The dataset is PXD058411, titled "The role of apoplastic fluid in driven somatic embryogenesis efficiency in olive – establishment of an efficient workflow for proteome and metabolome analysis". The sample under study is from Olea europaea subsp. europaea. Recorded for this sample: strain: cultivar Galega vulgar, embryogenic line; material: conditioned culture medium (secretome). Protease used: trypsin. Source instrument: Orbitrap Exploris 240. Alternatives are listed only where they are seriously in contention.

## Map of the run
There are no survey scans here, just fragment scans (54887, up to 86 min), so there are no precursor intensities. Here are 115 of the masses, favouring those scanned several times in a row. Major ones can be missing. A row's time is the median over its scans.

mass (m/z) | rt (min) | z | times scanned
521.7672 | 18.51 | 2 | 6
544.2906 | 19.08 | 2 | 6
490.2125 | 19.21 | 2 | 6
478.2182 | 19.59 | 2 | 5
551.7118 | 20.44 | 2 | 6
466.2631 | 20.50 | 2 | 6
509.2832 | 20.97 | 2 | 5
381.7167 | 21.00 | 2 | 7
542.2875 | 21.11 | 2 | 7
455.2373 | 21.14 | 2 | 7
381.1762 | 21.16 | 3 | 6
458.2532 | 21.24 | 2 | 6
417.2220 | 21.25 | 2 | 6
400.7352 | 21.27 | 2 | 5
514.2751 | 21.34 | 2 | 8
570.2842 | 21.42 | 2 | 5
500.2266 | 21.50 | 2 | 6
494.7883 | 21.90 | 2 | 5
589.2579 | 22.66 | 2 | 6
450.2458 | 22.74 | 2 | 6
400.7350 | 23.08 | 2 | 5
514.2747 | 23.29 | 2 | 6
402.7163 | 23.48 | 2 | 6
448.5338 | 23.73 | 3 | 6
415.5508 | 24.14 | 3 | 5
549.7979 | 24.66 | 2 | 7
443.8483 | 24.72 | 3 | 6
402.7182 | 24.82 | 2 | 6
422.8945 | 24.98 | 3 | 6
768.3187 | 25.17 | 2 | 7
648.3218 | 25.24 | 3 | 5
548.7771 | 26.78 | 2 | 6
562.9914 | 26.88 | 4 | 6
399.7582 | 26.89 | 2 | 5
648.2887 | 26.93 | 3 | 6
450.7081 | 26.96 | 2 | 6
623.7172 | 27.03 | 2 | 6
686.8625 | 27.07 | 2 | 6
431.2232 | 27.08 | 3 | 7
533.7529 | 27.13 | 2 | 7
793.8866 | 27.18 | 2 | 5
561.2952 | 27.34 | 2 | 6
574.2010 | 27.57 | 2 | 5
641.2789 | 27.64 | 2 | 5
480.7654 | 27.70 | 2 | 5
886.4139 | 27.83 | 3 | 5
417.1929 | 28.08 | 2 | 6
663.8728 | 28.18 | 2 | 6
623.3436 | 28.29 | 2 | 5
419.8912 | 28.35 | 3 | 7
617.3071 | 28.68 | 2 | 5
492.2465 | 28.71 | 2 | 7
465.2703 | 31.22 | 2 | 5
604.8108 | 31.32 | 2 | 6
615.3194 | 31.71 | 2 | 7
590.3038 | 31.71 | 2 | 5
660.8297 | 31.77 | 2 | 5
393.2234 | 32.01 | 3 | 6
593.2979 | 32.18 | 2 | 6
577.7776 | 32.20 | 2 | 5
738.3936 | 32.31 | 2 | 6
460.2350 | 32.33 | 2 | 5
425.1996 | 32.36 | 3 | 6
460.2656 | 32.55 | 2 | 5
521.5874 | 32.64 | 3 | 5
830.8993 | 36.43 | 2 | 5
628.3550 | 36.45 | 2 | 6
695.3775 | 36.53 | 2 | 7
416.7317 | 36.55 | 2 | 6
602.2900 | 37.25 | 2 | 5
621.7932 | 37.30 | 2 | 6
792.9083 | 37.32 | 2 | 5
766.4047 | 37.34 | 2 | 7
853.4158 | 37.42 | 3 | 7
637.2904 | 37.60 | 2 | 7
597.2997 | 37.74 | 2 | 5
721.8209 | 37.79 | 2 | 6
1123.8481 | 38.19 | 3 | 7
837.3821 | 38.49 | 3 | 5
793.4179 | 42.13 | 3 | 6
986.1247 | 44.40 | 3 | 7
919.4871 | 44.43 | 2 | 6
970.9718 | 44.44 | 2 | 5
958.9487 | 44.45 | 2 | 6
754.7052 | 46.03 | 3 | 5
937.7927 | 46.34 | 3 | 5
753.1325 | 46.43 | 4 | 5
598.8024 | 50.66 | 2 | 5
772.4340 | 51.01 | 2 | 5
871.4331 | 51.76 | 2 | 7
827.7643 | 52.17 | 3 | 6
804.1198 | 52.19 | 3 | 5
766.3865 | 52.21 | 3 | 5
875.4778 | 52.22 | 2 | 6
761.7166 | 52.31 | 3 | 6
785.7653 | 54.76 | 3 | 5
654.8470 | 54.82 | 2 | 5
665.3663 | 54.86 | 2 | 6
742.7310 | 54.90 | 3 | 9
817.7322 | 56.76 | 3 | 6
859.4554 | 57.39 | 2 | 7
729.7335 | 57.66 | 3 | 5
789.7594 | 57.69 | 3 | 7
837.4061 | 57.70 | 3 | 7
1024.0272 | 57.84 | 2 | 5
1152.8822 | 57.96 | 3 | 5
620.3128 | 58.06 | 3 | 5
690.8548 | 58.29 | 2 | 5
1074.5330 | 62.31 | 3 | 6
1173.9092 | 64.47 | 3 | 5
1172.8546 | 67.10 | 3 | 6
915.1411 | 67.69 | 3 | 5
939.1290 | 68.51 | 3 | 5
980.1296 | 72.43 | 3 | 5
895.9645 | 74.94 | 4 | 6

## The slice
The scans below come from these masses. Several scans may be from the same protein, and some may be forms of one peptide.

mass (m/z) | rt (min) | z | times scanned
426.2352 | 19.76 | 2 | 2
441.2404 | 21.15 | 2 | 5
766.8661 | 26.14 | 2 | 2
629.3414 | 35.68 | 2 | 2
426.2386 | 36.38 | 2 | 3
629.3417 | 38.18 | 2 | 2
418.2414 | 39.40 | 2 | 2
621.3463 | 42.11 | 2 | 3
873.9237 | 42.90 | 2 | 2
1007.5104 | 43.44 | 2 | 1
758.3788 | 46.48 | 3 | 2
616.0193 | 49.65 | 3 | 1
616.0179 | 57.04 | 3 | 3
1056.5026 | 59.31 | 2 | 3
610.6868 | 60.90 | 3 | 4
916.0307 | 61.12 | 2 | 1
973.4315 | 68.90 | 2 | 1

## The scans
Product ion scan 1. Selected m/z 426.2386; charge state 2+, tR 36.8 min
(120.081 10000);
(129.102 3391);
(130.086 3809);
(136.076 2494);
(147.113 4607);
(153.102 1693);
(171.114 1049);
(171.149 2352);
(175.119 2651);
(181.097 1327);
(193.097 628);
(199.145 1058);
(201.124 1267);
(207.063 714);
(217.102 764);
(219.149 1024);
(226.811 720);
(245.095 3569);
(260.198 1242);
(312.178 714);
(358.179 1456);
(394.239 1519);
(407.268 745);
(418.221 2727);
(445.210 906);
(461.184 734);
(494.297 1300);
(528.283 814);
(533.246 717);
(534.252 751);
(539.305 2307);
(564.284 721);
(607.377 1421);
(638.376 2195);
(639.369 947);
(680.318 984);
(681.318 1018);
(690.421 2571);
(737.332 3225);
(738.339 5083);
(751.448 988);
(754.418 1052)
Ion assignments: 147.113 y1 +K, 260.198 y2 +L, 407.268 y3 +F, 494.297 y4 +S, 607.377 y5 +L, 754.418 y6 +M[Oxidation], 245.095 b2 +PM[Oxidation], 358.179 b3 +L, 445.210 b4 +S, 129.102 y1-H2O, 130.086 y1-NH3, 690.421 y6-CH4SO, 181.097 b2-CH4SO, 528.283 b5-CH4SO, 217.102 a2, 394.239 p-CH4SO++, 120.081 Imm-F
Best match: PM[Oxidation]LSFLK, 98%

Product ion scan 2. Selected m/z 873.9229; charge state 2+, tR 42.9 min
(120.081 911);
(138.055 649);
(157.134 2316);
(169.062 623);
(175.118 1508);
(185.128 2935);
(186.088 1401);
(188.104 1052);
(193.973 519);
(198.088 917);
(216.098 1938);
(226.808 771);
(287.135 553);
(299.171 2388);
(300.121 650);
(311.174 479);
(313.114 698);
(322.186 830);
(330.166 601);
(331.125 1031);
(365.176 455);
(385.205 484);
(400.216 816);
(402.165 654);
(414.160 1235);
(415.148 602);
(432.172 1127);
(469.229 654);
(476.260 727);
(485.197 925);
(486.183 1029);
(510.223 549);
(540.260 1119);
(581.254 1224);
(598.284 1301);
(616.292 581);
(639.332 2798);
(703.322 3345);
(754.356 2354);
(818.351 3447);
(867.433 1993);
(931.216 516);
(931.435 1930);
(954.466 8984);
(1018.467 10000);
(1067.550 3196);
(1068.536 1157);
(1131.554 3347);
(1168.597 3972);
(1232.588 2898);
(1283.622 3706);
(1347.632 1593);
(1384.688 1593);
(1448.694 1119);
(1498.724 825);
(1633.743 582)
Ion assignments: 175.118 y1 +R, 322.186 y2 +F, 469.229 y3 +M[Oxidation], 540.260 y4 +A, 703.322 y5 +Y, 818.351 y6 +D, 931.435 y7 +L, 1018.467 y8 +S, 1131.554 y9 +I, 1232.588 y10 +T, 1347.632 y11 +D, 1448.694 y12 +T, 1633.743 y14 +AN, 185.128 b2 +IA, 299.171 b3 +N, 400.216 b4 +T, 616.292 b6 +DT, 476.260 y4-CH4SO, 754.356 y6-CH4SO, 867.433 y7-CH4SO, 954.466 y8-CH4SO, 1067.550 y9-CH4SO, 1168.597 y10-CH4SO, 1283.622 y11-CH4SO, 1498.724 y13-CH4SO, 598.284 b6-H2O, 157.134 a2, 186.088 int. AN, 188.104 int. NT-CO, 198.088 int. NT-H2O, 216.098 int. NT, 287.135 int. ANT, 313.114 int. NTD-H2O, 330.166 int. DTI, 331.125 int. NTD, 432.172 int. NTDT, 120.081 Imm-F
Best match: IANTDTISLDYAM[Oxidation]FR, 99%

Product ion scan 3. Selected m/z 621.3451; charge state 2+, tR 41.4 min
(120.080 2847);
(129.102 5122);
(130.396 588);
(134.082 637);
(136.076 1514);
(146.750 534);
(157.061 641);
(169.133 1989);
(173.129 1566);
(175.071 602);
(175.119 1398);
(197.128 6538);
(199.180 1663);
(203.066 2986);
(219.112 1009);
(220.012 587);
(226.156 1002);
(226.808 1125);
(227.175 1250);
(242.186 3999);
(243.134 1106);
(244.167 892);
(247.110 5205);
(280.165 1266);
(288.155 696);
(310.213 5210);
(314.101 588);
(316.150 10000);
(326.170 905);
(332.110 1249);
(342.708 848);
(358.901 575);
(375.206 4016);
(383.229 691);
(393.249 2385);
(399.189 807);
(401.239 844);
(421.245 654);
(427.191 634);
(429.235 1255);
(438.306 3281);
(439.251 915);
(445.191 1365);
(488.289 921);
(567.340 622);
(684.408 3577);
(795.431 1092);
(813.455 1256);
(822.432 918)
Ion assignments: 247.110 y2 +PM, 375.206 y3 +K, 488.289 y4 +I, 684.408 y6 +PV, 342.708 y6++, 813.455 y7 +E, 203.066 b2 +SD, 316.150 b3 +L, 429.235 b4 +I, 175.071 a2, 288.155 a3, 401.239 a4, 310.213 int. PVI, 326.170 int. EPV, 438.306 int. PVIK, 439.251 int. IEPV
Best match: SDLIEPVIKPM, 99%

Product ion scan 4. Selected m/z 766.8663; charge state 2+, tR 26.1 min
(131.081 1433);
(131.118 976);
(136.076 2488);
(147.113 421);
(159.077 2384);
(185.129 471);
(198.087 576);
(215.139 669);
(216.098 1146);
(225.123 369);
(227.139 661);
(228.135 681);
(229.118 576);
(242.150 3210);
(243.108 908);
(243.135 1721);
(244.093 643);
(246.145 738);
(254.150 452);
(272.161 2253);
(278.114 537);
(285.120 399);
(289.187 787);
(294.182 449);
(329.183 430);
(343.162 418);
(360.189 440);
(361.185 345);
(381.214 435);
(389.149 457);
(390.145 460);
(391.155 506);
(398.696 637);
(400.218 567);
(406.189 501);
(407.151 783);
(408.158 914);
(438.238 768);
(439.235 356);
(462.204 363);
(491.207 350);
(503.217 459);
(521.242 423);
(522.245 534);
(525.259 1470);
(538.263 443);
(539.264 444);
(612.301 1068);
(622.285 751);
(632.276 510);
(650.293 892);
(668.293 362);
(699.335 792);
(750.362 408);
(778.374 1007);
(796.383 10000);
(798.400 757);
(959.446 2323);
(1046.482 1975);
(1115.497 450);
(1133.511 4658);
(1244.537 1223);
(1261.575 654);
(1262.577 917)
Ion assignments: 147.113 y1 +K, 294.182 y2 +F, 381.214 y3 +S, 438.238 y4 +G, 612.301 y6 +SS, 699.335 y7 +S, 796.383 y8 +P, 398.696 y8++, 959.446 y9 +Y, 1046.482 y10 +S, 1133.511 y11 +S, 1261.575 y12 +Q, 159.077 b2 +SA, 272.161 b3 +L, 400.218 b4 +Q, 778.374 y8-H2O, 1115.497 y11-H2O, 1244.537 y12-NH3, 622.285 y12-H2O++, 254.150 b3-H2O, 131.081 a2, 185.129 int. AL, 198.087 int. QS-H2O, 216.098 int. QS, 242.150 int. LQ, 329.183 int. LQS, 136.076 Imm-Y, 1262.577 y12 isotope
Best match: SALQSSYPSSSGSFK, 99%

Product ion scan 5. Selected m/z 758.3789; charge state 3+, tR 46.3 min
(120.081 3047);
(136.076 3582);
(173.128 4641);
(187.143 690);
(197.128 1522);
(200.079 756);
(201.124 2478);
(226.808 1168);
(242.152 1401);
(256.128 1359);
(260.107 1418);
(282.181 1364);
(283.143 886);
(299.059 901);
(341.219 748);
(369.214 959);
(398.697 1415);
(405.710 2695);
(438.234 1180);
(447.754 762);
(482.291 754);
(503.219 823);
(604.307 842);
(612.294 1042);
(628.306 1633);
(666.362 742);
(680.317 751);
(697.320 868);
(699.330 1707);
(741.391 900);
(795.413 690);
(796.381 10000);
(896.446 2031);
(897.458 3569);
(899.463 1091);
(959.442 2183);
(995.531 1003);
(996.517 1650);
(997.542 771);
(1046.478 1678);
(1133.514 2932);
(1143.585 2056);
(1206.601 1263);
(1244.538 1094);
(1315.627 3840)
Compared with scan 4, the neutral mass is about 740.40 Da heavier. Recurring here: that scan's y4, y6, y7, y8, y8++, y9, y10 and y11. Moved by the same mass: that scan's b2 to 899.463 (b9 here).
Ion assignments: 438.234 y4, 612.294 y6 +SS, 699.330 y7 +S, 796.381 y8 +P, 398.697 y8++, 959.442 y9 +Y, 1046.478 y10 +S, 1133.514 y11 +S, 260.107 b2 +VC[Carbamidomethyl], 628.306 b6, 741.391 b7 +L, 899.463 b9 +SA, 1244.538 y12-NH3, 173.128 int. LS-CO, 201.124 int. LS, 242.152 int. LQ, 282.181 int. PLA, 369.214 int. SPLA, 120.081 Imm-F, 136.076 Imm-Y
Best match: VC[Carbamidomethyl]SPLALSALQSSYPSSSGSFK, 99%

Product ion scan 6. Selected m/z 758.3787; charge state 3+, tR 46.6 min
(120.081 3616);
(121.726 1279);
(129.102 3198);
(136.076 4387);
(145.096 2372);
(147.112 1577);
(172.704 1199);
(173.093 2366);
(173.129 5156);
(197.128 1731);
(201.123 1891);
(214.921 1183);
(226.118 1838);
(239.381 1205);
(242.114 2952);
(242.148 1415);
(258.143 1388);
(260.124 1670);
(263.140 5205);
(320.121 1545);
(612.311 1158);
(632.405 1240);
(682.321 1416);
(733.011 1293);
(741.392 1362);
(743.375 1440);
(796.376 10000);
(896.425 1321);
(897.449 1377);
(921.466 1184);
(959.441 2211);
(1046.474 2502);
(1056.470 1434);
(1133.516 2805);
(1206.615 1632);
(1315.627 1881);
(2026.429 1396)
Same precursor as scan 5 and at about the same time. Shared peaks include that scan's b7, y8, y9, y10 and y11.
Ion assignments: 147.112 y1 +K, 263.140 y5++, 612.311 y6 +S, 796.376 y8 +PS, 959.441 y9 +Y, 1046.474 y10 +S, 1133.516 y11 +S, 741.392 b7, 129.102 y1-H2O, 173.129 int. LS-CO, 201.123 int. LS, 242.148 int. LQ, 120.081 Imm-F, 136.076 Imm-Y
Best match: VC[Carbamidomethyl]SPLALSALQSSYPSSSGSFK, 90%

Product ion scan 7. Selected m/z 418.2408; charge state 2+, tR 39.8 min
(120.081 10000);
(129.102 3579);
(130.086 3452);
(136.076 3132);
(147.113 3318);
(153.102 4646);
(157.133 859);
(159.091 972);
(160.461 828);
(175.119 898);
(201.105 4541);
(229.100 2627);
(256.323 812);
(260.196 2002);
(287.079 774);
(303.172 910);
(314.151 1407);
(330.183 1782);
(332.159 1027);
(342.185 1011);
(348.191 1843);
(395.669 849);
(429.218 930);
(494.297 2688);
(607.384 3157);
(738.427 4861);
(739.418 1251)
Against scan 1, the neutral mass is about 16.00 Da lighter. The peaks in common include scan 1's y1, y2, y4 and y5. Moved by the same mass: that scan's b2 to 229.100, b3 to 342.185, b4 to 429.218, y6 to 738.427.
Ion assignments: 147.113 y1 +K, 260.196 y2 +L, 494.297 y4 +SF, 607.384 y5 +L, 738.427 y6 +M, 229.100 b2 +PM, 342.185 b3 +L, 429.218 b4 +S, 129.102 y1-H2O, 130.086 y1-NH3, 201.105 a2, 330.183 int. LSF-H2O, 348.191 int. LSF, 120.081 Imm-F
Best match: PMLSFLK, 99%

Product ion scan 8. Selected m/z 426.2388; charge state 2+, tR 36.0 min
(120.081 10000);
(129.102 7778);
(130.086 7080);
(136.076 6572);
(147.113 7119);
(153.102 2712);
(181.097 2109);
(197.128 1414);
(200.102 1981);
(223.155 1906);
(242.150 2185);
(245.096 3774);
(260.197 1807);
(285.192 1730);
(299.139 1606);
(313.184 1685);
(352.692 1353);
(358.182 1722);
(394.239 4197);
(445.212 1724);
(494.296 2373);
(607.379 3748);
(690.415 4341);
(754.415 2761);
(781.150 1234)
The same precursor as scan 1. The peaks in common include that scan's b2, b3, b4, y1, y2, y4, y5 and y6.
Ion assignments: 147.113 y1 +K, 260.197 y2 +L, 494.296 y4 +SF, 607.379 y5 +L, 754.415 y6 +M[Oxidation], 245.096 b2 +PM[Oxidation], 358.182 b3 +L, 445.212 b4 +S, 129.102 y1-H2O, 130.086 y1-NH3, 690.415 y6-CH4SO, 181.097 b2-CH4SO, 394.239 p-CH4SO++, 120.081 Imm-F
Best match: PM[Oxidation]LSFLK, 99%

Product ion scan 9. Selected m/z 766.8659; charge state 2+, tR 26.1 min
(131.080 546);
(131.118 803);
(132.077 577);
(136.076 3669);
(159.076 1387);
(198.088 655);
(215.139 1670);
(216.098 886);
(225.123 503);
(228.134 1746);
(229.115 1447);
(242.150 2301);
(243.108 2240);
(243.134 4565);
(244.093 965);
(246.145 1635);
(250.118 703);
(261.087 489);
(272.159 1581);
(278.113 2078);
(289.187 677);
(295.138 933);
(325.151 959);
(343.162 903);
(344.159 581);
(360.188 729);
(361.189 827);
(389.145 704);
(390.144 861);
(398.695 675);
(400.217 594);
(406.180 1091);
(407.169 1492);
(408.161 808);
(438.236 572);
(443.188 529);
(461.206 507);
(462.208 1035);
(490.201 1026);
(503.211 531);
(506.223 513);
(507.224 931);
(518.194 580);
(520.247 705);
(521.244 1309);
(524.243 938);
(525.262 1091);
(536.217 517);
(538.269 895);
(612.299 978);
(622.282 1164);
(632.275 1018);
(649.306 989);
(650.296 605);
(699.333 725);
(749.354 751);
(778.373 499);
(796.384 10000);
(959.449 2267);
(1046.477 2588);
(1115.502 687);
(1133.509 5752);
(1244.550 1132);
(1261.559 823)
The same precursor as scan 4 and at about the same time. The peaks in common include scan 4's y6, y7, y8, y8++, y9, y10, y11 and y12.
Ion assignments: 438.236 y4, 525.262 y5 +S, 612.299 y6 +S, 699.333 y7 +S, 796.384 y8 +P, 398.695 y8++, 959.449 y9 +Y, 1046.477 y10 +S, 1133.509 y11 +S, 1261.559 y12 +Q, 159.076 b2 +SA, 272.159 b3 +L, 400.217 b4 +Q, 778.373 y8-H2O, 1115.502 y11-H2O, 1244.550 y12-NH3, 622.282 y12-H2O++, 131.080 a2, 198.088 int. QS-H2O, 216.098 int. QS, 242.150 int. LQ, 503.211 int. PSSSGS, 136.076 Imm-Y
Best match: SALQSSYPSSSGSFK, 99%

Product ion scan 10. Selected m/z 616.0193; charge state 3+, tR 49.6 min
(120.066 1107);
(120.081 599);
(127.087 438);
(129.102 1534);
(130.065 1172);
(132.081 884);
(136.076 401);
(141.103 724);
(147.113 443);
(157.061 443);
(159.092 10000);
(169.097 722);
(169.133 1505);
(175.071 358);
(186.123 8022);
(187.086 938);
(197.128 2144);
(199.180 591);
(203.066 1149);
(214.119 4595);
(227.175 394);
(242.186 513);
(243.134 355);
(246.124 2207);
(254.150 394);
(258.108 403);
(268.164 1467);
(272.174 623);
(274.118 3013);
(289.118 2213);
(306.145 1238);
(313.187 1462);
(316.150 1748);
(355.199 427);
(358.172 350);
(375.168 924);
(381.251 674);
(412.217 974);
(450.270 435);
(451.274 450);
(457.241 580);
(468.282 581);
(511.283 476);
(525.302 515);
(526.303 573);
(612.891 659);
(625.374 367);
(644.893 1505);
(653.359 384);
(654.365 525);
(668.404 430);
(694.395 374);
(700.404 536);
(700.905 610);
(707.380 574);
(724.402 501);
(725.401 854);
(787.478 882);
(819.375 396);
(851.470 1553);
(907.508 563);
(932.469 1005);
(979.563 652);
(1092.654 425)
Compared with scan 3, the neutral mass is about 604.36 Da heavier. Shared peaks include that scan's b2 and b3. Shifted by that mass, divided by the ion's charge: that scan's y2 to 851.470 (y7 here), y3 to 979.563 (y8 here), y4 to 1092.654 (y9 here), y6++ to 644.893 (y11++ here).
Ion assignments: 147.113 y1 +K, 851.470 y7, 979.563 y8 +K, 1092.654 y9 +I, 644.893 y11++ +PV, 203.066 b2 +SD, 316.150 b3 +L, 129.102 y1-H2O, 242.186 y2-H2O, 612.891 y11-CH4SO++, 700.404 y12-H2O++, 175.071 a2, 120.081 Imm-F, 700.905 y12-H2O++ isotope
Best match: SDLIEPVIKPM[Oxidation]LSFLK, 90%
Looks chimeric with: NVVGSPVAISWT (2+, m/z 615.33): 120.066 y1, 214.119 b2, 306.145 y2, 313.187 b3, 457.241 b5, 653.359 b7, 724.402 b8

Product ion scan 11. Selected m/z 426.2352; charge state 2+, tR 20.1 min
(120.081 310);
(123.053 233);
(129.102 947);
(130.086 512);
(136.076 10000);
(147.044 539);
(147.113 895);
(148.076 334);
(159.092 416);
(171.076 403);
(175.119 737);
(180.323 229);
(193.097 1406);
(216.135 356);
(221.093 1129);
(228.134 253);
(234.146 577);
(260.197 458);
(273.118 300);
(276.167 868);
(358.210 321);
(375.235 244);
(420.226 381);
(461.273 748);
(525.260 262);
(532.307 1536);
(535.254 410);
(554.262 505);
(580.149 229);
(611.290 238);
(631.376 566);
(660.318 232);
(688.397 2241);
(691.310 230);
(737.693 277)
Ion assignments: 147.113 y1 +K, 260.197 y2 +I, 461.273 y4 +SN, 532.307 y5 +A, 631.376 y6 +V, 688.397 y7 +G, 221.093 b2 +YG, 129.102 y1-H2O, 130.086 y1-NH3, 193.097 a2, 228.134 int. NI, 273.118 int. ASN, 136.076 Imm-Y
Best match: YGVASNIK, 99%

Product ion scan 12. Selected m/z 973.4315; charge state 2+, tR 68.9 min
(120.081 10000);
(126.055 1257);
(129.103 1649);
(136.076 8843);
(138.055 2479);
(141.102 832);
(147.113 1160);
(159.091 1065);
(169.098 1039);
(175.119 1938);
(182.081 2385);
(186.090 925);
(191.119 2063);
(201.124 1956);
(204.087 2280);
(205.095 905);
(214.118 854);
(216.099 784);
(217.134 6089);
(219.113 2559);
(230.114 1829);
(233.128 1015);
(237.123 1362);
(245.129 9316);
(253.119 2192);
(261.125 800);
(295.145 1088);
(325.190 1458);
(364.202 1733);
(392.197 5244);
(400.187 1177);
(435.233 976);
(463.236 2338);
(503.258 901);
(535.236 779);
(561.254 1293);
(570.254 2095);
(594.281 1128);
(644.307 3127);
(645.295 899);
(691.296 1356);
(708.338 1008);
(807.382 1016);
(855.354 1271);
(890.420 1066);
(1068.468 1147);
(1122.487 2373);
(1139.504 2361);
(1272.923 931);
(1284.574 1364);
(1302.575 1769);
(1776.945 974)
Ion assignments: 182.081 y1 +Y, 253.119 y2 +A, 400.187 y3 +F, 644.307 y5 +PF, 230.114 b2 +QT, 855.354 b7, 1068.468 b9 +VN, 1139.504 b10 +A, 1302.575 b11 +Y, 691.296 b6-NH3, 890.420 b8-CH4SO, 1122.487 b10-NH3, 392.197 int. PFF, 463.236 int. PFFA, 120.081 Imm-F, 136.076 Imm-Y
Best match: QTDSYLM[Oxidation]VNAYPFFAY, 99%

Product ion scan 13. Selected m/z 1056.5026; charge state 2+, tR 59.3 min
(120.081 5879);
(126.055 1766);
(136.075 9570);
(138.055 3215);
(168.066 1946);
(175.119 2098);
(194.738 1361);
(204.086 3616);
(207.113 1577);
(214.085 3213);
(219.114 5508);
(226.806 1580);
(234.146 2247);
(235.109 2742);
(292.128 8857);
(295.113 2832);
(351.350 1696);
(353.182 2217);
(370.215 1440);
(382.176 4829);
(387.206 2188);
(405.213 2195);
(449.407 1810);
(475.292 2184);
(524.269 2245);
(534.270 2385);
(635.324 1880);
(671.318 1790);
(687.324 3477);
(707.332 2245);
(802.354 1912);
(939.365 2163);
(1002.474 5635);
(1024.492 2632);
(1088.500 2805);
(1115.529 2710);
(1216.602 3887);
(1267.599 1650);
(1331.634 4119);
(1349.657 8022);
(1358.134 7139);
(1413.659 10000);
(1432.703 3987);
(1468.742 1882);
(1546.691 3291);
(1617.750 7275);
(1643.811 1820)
Ion assignments: 175.119 y1 +R, 524.269 y4 +AMF, 687.324 y5 +Y, 802.354 y6 +D, 1002.474 y8 +SL, 1216.602 y10 +TI, 1331.634 y11 +D, 1432.703 y12 +T, 1546.691 y13 +N, 1617.750 y14 +A, 219.114 b2 +FA, 382.176 b3 +Y, 120.081 Imm-F, 136.075 Imm-Y
Best match: FAYIANTDTISLDYAMFR, 99%

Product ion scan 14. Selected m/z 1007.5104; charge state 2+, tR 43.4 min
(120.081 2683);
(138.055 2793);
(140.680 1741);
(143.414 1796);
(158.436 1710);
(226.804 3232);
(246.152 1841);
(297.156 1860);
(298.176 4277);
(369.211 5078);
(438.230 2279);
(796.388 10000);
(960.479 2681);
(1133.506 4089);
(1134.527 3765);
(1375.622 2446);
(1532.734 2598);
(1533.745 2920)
Compared with scan 5, this peptide measures about 259.11 Da lighter. Recurring here: scan 5's y4, y8 and y11.
Ion assignments: 438.230 y4, 796.388 y8, 1133.506 y11 +SSY, 1532.734 y15, 298.176 b3 +SPL, 369.211 b4 +A, 120.081 Imm-F, 1533.745 y15 isotope
Best match: SPLALSALQSSYPSSSGSFK, 90%

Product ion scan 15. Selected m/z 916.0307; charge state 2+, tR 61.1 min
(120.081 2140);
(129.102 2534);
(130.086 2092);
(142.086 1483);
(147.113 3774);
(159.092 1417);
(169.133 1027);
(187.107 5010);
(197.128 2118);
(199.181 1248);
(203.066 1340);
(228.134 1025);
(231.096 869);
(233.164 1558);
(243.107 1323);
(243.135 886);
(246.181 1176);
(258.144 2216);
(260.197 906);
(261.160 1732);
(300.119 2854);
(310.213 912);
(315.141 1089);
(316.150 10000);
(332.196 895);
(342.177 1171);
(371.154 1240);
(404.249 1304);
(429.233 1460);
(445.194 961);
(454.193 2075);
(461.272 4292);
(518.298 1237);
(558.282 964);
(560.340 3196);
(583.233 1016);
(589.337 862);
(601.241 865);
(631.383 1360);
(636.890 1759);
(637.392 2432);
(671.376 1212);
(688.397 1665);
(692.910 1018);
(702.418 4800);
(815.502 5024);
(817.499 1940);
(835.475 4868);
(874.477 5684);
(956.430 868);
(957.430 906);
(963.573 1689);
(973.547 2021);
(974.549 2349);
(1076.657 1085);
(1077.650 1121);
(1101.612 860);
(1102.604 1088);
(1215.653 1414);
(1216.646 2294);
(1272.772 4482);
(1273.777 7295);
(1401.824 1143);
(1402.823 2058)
Ion assignments: 147.113 y1 +K, 260.197 y2 +L, 835.475 y7, 963.573 y8 +K, 1076.657 y9 +I, 1272.772 y11 +PV, 636.890 y11++, 1401.824 y12 +E, 203.066 b2 +SD, 316.150 b3 +L, 429.233 b4 +I, 558.282 b5 +E, 129.102 y1-H2O, 130.086 y1-NH3, 310.213 int. PVI, 461.272 int. LSFL, 120.081 Imm-F, 637.392 y11++ isotope, 1273.777 y11 isotope, 1402.823 y12 isotope
Best match: SDLIEPVIKPMLSFLK selected as M+1, 99%

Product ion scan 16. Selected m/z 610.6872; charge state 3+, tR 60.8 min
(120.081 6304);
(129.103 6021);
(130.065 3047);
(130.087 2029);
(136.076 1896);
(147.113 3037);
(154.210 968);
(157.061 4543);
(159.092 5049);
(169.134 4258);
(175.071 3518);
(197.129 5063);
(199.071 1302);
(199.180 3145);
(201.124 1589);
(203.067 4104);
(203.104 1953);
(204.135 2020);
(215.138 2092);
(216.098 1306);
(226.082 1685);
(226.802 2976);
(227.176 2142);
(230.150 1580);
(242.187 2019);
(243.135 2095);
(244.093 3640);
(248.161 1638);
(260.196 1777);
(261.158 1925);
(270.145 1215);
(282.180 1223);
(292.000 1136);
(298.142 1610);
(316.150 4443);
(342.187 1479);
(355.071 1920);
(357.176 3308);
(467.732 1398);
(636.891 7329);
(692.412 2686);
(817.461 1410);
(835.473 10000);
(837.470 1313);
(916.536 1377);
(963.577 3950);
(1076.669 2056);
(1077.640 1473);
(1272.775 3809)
Relative to scan 10, this peptide measures about 16.00 Da lighter. The peaks in common include scan 10's b2, b3 and y1. Moved by the same mass, divided by the ion's charge: that scan's y7 to 835.473, y8 to 963.577, y11++ to 636.891.
Ion assignments: 147.113 y1 +K, 260.196 y2 +L, 204.135 y3++ +F, 835.473 y7, 963.577 y8 +K, 1272.775 y11 +PVI, 636.891 y11++, 203.067 b2 +SD, 316.150 b3 +L, 129.103 y1-H2O, 130.087 y1-NH3, 242.187 y2-H2O, 817.461 y7-H2O, 692.412 y12-H2O++, 298.142 b3-H2O, 175.071 a2, 169.134 int. PV-CO, 197.129 int. PV, 199.180 int. LI-CO, 201.124 int. LS, 215.138 int. IE-CO, 227.176 int. LI, 243.135 int. IE, 261.158 int. FL, 342.187 int. PML, 120.081 Imm-F
Best match: SDLIEPVIKPMLSFLK, 99%

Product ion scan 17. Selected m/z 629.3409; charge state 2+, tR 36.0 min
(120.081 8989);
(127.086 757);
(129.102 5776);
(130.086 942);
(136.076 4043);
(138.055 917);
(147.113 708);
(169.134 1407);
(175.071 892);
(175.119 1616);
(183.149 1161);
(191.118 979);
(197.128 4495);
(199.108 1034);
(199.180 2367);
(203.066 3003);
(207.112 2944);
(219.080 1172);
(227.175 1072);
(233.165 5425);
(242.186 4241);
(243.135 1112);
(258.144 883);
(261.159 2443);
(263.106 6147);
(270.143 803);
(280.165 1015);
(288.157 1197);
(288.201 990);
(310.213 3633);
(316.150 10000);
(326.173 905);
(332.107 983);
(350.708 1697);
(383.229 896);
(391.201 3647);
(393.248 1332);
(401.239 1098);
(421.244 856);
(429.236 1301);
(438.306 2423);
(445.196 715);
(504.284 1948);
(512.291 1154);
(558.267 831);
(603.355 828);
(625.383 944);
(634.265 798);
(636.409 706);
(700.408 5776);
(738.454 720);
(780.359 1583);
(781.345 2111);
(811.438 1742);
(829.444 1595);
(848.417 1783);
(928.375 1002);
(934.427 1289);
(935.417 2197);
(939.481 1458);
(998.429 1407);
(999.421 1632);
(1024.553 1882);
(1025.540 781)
Relative to scan 3, the neutral mass is about 15.99 Da heavier. Shared peaks include that scan's b2, b3 and b4. Shifted by that mass, divided by the ion's charge: scan 3's y2 to 263.106, y3 to 391.201, y4 to 504.284, y6 to 700.408, y6++ to 350.708.
Ion assignments: 263.106 y2 +PM[Oxidation], 391.201 y3 +K, 504.284 y4 +I, 603.355 y5 +V, 700.408 y6 +P, 350.708 y6++, 829.444 y7 +E, 203.066 b2 +SD, 316.150 b3 +L, 429.236 b4 +I, 558.267 b5 +E, 199.108 y2-CH4SO, 636.409 y6-CH4SO, 811.438 y7-H2O, 175.071 a2, 288.157 a3, 401.239 a4, 310.213 int. PVI, 326.173 int. EPV, 438.306 int. PVIK
Best match: SDLIEPVIKPM[Oxidation], 95% or SDLIEPVIKP[Oxidation]M, 5%

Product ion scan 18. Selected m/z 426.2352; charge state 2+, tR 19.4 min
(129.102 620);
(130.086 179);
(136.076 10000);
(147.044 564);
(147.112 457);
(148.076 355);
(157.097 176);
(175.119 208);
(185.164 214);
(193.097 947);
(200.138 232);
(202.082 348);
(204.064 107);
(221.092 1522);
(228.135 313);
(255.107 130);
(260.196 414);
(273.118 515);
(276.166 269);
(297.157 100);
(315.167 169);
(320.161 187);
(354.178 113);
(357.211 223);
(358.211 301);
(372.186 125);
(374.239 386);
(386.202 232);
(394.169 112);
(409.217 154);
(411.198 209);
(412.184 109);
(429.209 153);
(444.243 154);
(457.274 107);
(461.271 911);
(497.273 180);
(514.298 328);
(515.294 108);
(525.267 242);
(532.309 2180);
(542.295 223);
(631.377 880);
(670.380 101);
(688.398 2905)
The same precursor as scan 11. Recurring here: scan 11's b2, y1, y2, y4, y5, y6 and y7.
Ion assignments: 147.112 y1 +K, 260.196 y2 +I, 374.239 y3 +N, 461.271 y4 +S, 532.309 y5 +A, 631.377 y6 +V, 688.398 y7 +G, 221.092 b2 +YG, 320.161 b3 +V, 129.102 y1-H2O, 130.086 y1-NH3, 357.211 y3-NH3, 444.243 y4-NH3, 514.298 y5-H2O, 193.097 a2, 157.097 int. GV, 200.138 int. NI-CO, 202.082 int. SN, 228.135 int. NI, 255.107 int. ASN-H2O, 273.118 int. ASN, 297.157 int. SNI-H2O, 315.167 int. SNI, 372.186 int. VASN, 386.202 int. ASNI, 136.076 Imm-Y
Best match: YGVASNIK, 99%

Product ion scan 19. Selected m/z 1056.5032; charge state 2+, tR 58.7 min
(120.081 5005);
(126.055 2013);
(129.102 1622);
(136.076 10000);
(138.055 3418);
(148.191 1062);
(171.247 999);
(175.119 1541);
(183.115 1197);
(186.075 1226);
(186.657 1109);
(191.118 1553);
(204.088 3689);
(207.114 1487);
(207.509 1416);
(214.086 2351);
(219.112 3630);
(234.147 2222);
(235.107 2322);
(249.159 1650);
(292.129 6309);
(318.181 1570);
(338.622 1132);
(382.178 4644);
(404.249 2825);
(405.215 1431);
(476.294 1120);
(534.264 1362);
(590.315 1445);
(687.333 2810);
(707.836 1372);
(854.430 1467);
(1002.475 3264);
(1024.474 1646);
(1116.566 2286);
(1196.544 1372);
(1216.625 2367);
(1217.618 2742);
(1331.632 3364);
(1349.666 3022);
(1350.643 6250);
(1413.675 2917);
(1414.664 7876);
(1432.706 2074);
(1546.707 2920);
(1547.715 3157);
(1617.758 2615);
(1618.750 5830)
The same precursor as scan 13. Recurring here: that scan's y1, y5, y8, y10, y11, y12, y13 and y14.
Ion assignments: 175.119 y1 +R, 687.333 y5, 1002.475 y8 +SLD, 1216.625 y10 +TI, 1331.632 y11 +D, 1432.706 y12 +T, 1546.707 y13 +N, 1617.758 y14 +A, 219.112 b2 +FA, 382.178 b3 +Y, 1414.664 y12-H2O, 707.836 y12-H2O++, 191.118 a2, 207.114 int. AY-CO, 235.107 int. AY, 120.081 Imm-F, 136.076 Imm-Y, 1217.618 y10 isotope, 1547.715 y13 isotope
Best match: FAYIANTDTISLDYAMFR, 99%

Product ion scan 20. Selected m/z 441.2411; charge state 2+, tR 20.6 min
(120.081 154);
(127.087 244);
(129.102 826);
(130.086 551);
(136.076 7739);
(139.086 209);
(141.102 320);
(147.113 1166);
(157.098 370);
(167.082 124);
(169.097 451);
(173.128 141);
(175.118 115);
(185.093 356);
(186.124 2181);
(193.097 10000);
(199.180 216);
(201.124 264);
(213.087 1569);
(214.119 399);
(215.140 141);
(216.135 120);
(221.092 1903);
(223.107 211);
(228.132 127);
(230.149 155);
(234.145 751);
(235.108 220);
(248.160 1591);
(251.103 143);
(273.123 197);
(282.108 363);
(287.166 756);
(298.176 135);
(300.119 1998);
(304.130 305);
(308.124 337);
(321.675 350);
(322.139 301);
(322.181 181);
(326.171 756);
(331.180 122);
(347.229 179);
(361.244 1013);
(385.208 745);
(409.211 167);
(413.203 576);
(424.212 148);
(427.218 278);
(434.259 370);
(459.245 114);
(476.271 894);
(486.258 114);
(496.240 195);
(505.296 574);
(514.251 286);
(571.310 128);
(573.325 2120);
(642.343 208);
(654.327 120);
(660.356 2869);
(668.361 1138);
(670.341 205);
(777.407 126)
Ion assignments: 147.113 y1 +K, 234.145 y2 +S, 347.229 y3 +L, 434.259 y4 +S, 505.296 y5 +A, 668.361 y6 +Y, 214.119 b2 +NV, 129.102 y1-H2O, 130.086 y1-NH3, 216.135 y2-H2O, 326.171 y6-NH3++, 186.124 a2, 304.130 int. YAS-H2O, 322.139 int. YAS, 136.076 Imm-Y
Best match: NVYASLSK, 99%

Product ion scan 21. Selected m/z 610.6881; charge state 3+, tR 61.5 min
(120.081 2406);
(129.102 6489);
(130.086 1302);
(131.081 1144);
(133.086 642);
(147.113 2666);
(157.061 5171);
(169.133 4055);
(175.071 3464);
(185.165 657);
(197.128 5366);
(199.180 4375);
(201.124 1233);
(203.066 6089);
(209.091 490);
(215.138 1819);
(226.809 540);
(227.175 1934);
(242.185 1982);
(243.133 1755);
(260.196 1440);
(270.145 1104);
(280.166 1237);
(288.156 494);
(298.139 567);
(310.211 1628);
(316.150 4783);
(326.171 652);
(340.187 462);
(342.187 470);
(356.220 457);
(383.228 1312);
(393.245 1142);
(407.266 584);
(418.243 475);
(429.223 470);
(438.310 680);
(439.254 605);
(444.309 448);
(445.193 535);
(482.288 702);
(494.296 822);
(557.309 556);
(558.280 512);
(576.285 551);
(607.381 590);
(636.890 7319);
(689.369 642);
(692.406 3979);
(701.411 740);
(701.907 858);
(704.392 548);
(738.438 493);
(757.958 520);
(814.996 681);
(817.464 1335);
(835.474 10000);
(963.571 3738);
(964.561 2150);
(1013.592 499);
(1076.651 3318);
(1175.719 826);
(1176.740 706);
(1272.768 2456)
Same precursor as scan 16. Shared peaks include scan 16's b2, b3, y1, y2, y7, y8, y11 and y11++.
Ion assignments: 147.113 y1 +K, 260.196 y2 +L, 407.266 y3 +F, 494.296 y4 +S, 607.381 y5 +L, 835.474 y7 +PM, 418.243 y7++, 963.571 y8 +K, 482.288 y8++, 1076.651 y9 +I, 1175.719 y10 +V, 1272.768 y11 +P, 636.890 y11++, 701.411 y12++ +E, 757.958 y13++ +I, 203.066 b2 +SD, 316.150 b3 +L, 558.280 b5 +IE, 129.102 y1-H2O, 130.086 y1-NH3, 242.185 y2-H2O, 817.464 y7-H2O, 692.406 y12-H2O++, 298.139 b3-H2O, 175.071 a2, 288.156 a3, 169.133 int. PV-CO, 197.128 int. PV, 199.180 int. LI-CO, 201.124 int. LS, 215.138 int. IE-CO, 227.175 int. LI, 243.133 int. IE, 310.211 int. PVI, 326.171 int. EPV, 340.187 int. IEP, 342.187 int. PML, 356.220 int. LIE, 438.310 int. PVIK, 439.254 int. IEPV, 576.285 int. PMLSF, 689.369 int. PMLSFL, 120.081 Imm-F, 701.907 y12++ isotope
Best match: SDLIEPVIKPMLSFLK, 99%

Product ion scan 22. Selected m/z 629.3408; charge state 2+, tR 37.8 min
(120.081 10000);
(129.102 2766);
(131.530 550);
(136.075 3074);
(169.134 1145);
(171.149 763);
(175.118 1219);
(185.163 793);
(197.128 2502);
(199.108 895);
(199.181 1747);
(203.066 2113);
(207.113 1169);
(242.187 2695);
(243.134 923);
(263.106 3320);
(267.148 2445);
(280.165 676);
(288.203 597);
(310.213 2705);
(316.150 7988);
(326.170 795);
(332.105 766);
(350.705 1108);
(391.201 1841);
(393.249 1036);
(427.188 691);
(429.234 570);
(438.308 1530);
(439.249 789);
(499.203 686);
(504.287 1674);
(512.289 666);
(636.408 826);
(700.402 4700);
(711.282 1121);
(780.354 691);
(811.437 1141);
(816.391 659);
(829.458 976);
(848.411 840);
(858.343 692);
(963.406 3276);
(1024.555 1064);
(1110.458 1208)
The same precursor as scan 17, but 2 min later. Recurring here: that scan's b3, b4, y2, y3, y4, y6, y6++ and y7.
Ion assignments: 263.106 y2 +PM[Oxidation], 391.201 y3 +K, 504.287 y4 +I, 700.402 y6 +PV, 350.705 y6++, 829.458 y7 +E, 203.066 b2 +SD, 316.150 b3 +L, 429.234 b4 +I, 199.108 y2-CH4SO, 636.408 y6-CH4SO, 811.437 y7-H2O, 310.213 int. PVI, 326.170 int. EPV, 438.308 int. PVIK
Best match: SDLIEPVIKPM[Oxidation], 95%

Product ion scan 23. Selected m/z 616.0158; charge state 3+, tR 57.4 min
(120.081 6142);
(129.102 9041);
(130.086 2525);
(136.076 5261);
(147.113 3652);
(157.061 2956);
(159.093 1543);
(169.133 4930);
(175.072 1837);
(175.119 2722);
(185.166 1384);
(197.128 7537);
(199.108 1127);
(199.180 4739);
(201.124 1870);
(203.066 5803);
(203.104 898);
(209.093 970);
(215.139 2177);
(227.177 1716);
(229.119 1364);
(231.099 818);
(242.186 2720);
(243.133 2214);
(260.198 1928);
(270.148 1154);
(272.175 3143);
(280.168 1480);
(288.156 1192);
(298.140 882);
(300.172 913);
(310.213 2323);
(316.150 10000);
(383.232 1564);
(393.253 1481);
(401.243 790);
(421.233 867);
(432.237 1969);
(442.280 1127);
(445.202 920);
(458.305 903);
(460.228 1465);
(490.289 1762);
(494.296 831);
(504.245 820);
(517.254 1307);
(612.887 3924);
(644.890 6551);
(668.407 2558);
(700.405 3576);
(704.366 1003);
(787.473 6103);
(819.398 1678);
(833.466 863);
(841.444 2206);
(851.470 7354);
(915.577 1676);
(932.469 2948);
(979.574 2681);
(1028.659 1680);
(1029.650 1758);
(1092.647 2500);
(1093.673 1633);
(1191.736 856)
Same precursor as scan 10, but 8 min later. Shared peaks include that scan's b2, b3, y1, y7, y8 and y11++.
Ion assignments: 147.113 y1 +K, 260.198 y2 +L, 494.296 y4 +SF, 851.470 y7 +PM[Oxidation]L, 979.574 y8 +K, 490.289 y8++, 1191.736 y10 +VI, 644.890 y11++ +P, 203.066 b2 +SD, 316.150 b3 +L, 1092.647 b10, 129.102 y1-H2O, 130.086 y1-NH3, 242.186 y2-H2O, 787.473 y7-CH4SO, 833.466 y7-H2O, 1028.659 y9-CH4SO, 612.887 y11-CH4SO++, 700.405 y12-H2O++, 298.140 b3-H2O, 175.072 a2, 288.156 a3, 310.213 int. PVI, 120.081 Imm-F
Best match: SDLIEPVIKPM[Oxidation]LSFLK, 99%

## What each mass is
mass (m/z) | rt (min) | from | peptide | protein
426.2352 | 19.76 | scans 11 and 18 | YGVASNIK | glucan endo-1,3-beta-D-glucosidase (A0A8S0UNL5)
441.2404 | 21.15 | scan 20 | NVYASLSK | glucan endo-1,3-beta-D-glucosidase (A0A8S0UNL5)
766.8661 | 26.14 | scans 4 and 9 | SALQSSYPSSSGSFK | glucan endo-1,3-beta-D-glucosidase (A0A8S0UNL5)
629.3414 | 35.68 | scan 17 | SDLIEPVIKPM[Oxidation] (site uncertain) | glucan endo-1,3-beta-D-glucosidase (A0A8S0UNL5)
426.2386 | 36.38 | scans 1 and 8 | PM[Oxidation]LSFLK | glucan endo-1,3-beta-D-glucosidase (A0A8S0UNL5)
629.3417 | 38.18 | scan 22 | SDLIEPVIKPM[Oxidation] | glucan endo-1,3-beta-D-glucosidase (A0A8S0UNL5)
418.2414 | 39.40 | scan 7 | PMLSFLK | glucan endo-1,3-beta-D-glucosidase (A0A8S0UNL5)
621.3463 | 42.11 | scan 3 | SDLIEPVIKPM | glucan endo-1,3-beta-D-glucosidase (A0A8S0UNL5)
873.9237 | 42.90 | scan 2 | IANTDTISLDYAM[Oxidation]FR | glucan endo-1,3-beta-D-glucosidase (A0A8S0UNL5)
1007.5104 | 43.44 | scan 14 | SPLALSALQSSYPSSSGSFK | glucan endo-1,3-beta-D-glucosidase (A0A8S0UNL5)
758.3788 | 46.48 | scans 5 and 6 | VC[Carbamidomethyl]SPLALSALQSSYPSSSGSFK | glucan endo-1,3-beta-D-glucosidase (A0A8S0UNL5)
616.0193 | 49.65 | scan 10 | SDLIEPVIKPM[Oxidation]LSFLK | glucan endo-1,3-beta-D-glucosidase (A0A8S0UNL5)
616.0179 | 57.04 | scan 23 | SDLIEPVIKPM[Oxidation]LSFLK | glucan endo-1,3-beta-D-glucosidase (A0A8S0UNL5)
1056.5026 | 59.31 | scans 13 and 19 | FAYIANTDTISLDYAMFR | glucan endo-1,3-beta-D-glucosidase (A0A8S0UNL5)
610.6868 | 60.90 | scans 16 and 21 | SDLIEPVIKPMLSFLK | glucan endo-1,3-beta-D-glucosidase (A0A8S0UNL5)
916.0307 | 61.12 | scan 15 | SDLIEPVIKPMLSFLK selected as M+1 | glucan endo-1,3-beta-D-glucosidase (A0A8S0UNL5)
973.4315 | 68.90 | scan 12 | QTDSYLM[Oxidation]VNAYPFFAY | glucan endo-1,3-beta-D-glucosidase (A0A8S0UNL5)

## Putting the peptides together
- Scans 1, 2, 3, 4, 5, 6, 7, 8, 9, 10, 11, 12, 13, 14, 15, 16, 17, 18, 19, 20, 21, 22 and 23: 11 peptides of glucan endo-1,3-beta-D-glucosidase (OLEA9_A078014, A0A8S0UNL5). These scans cover residues 138-222 of its 474 residues.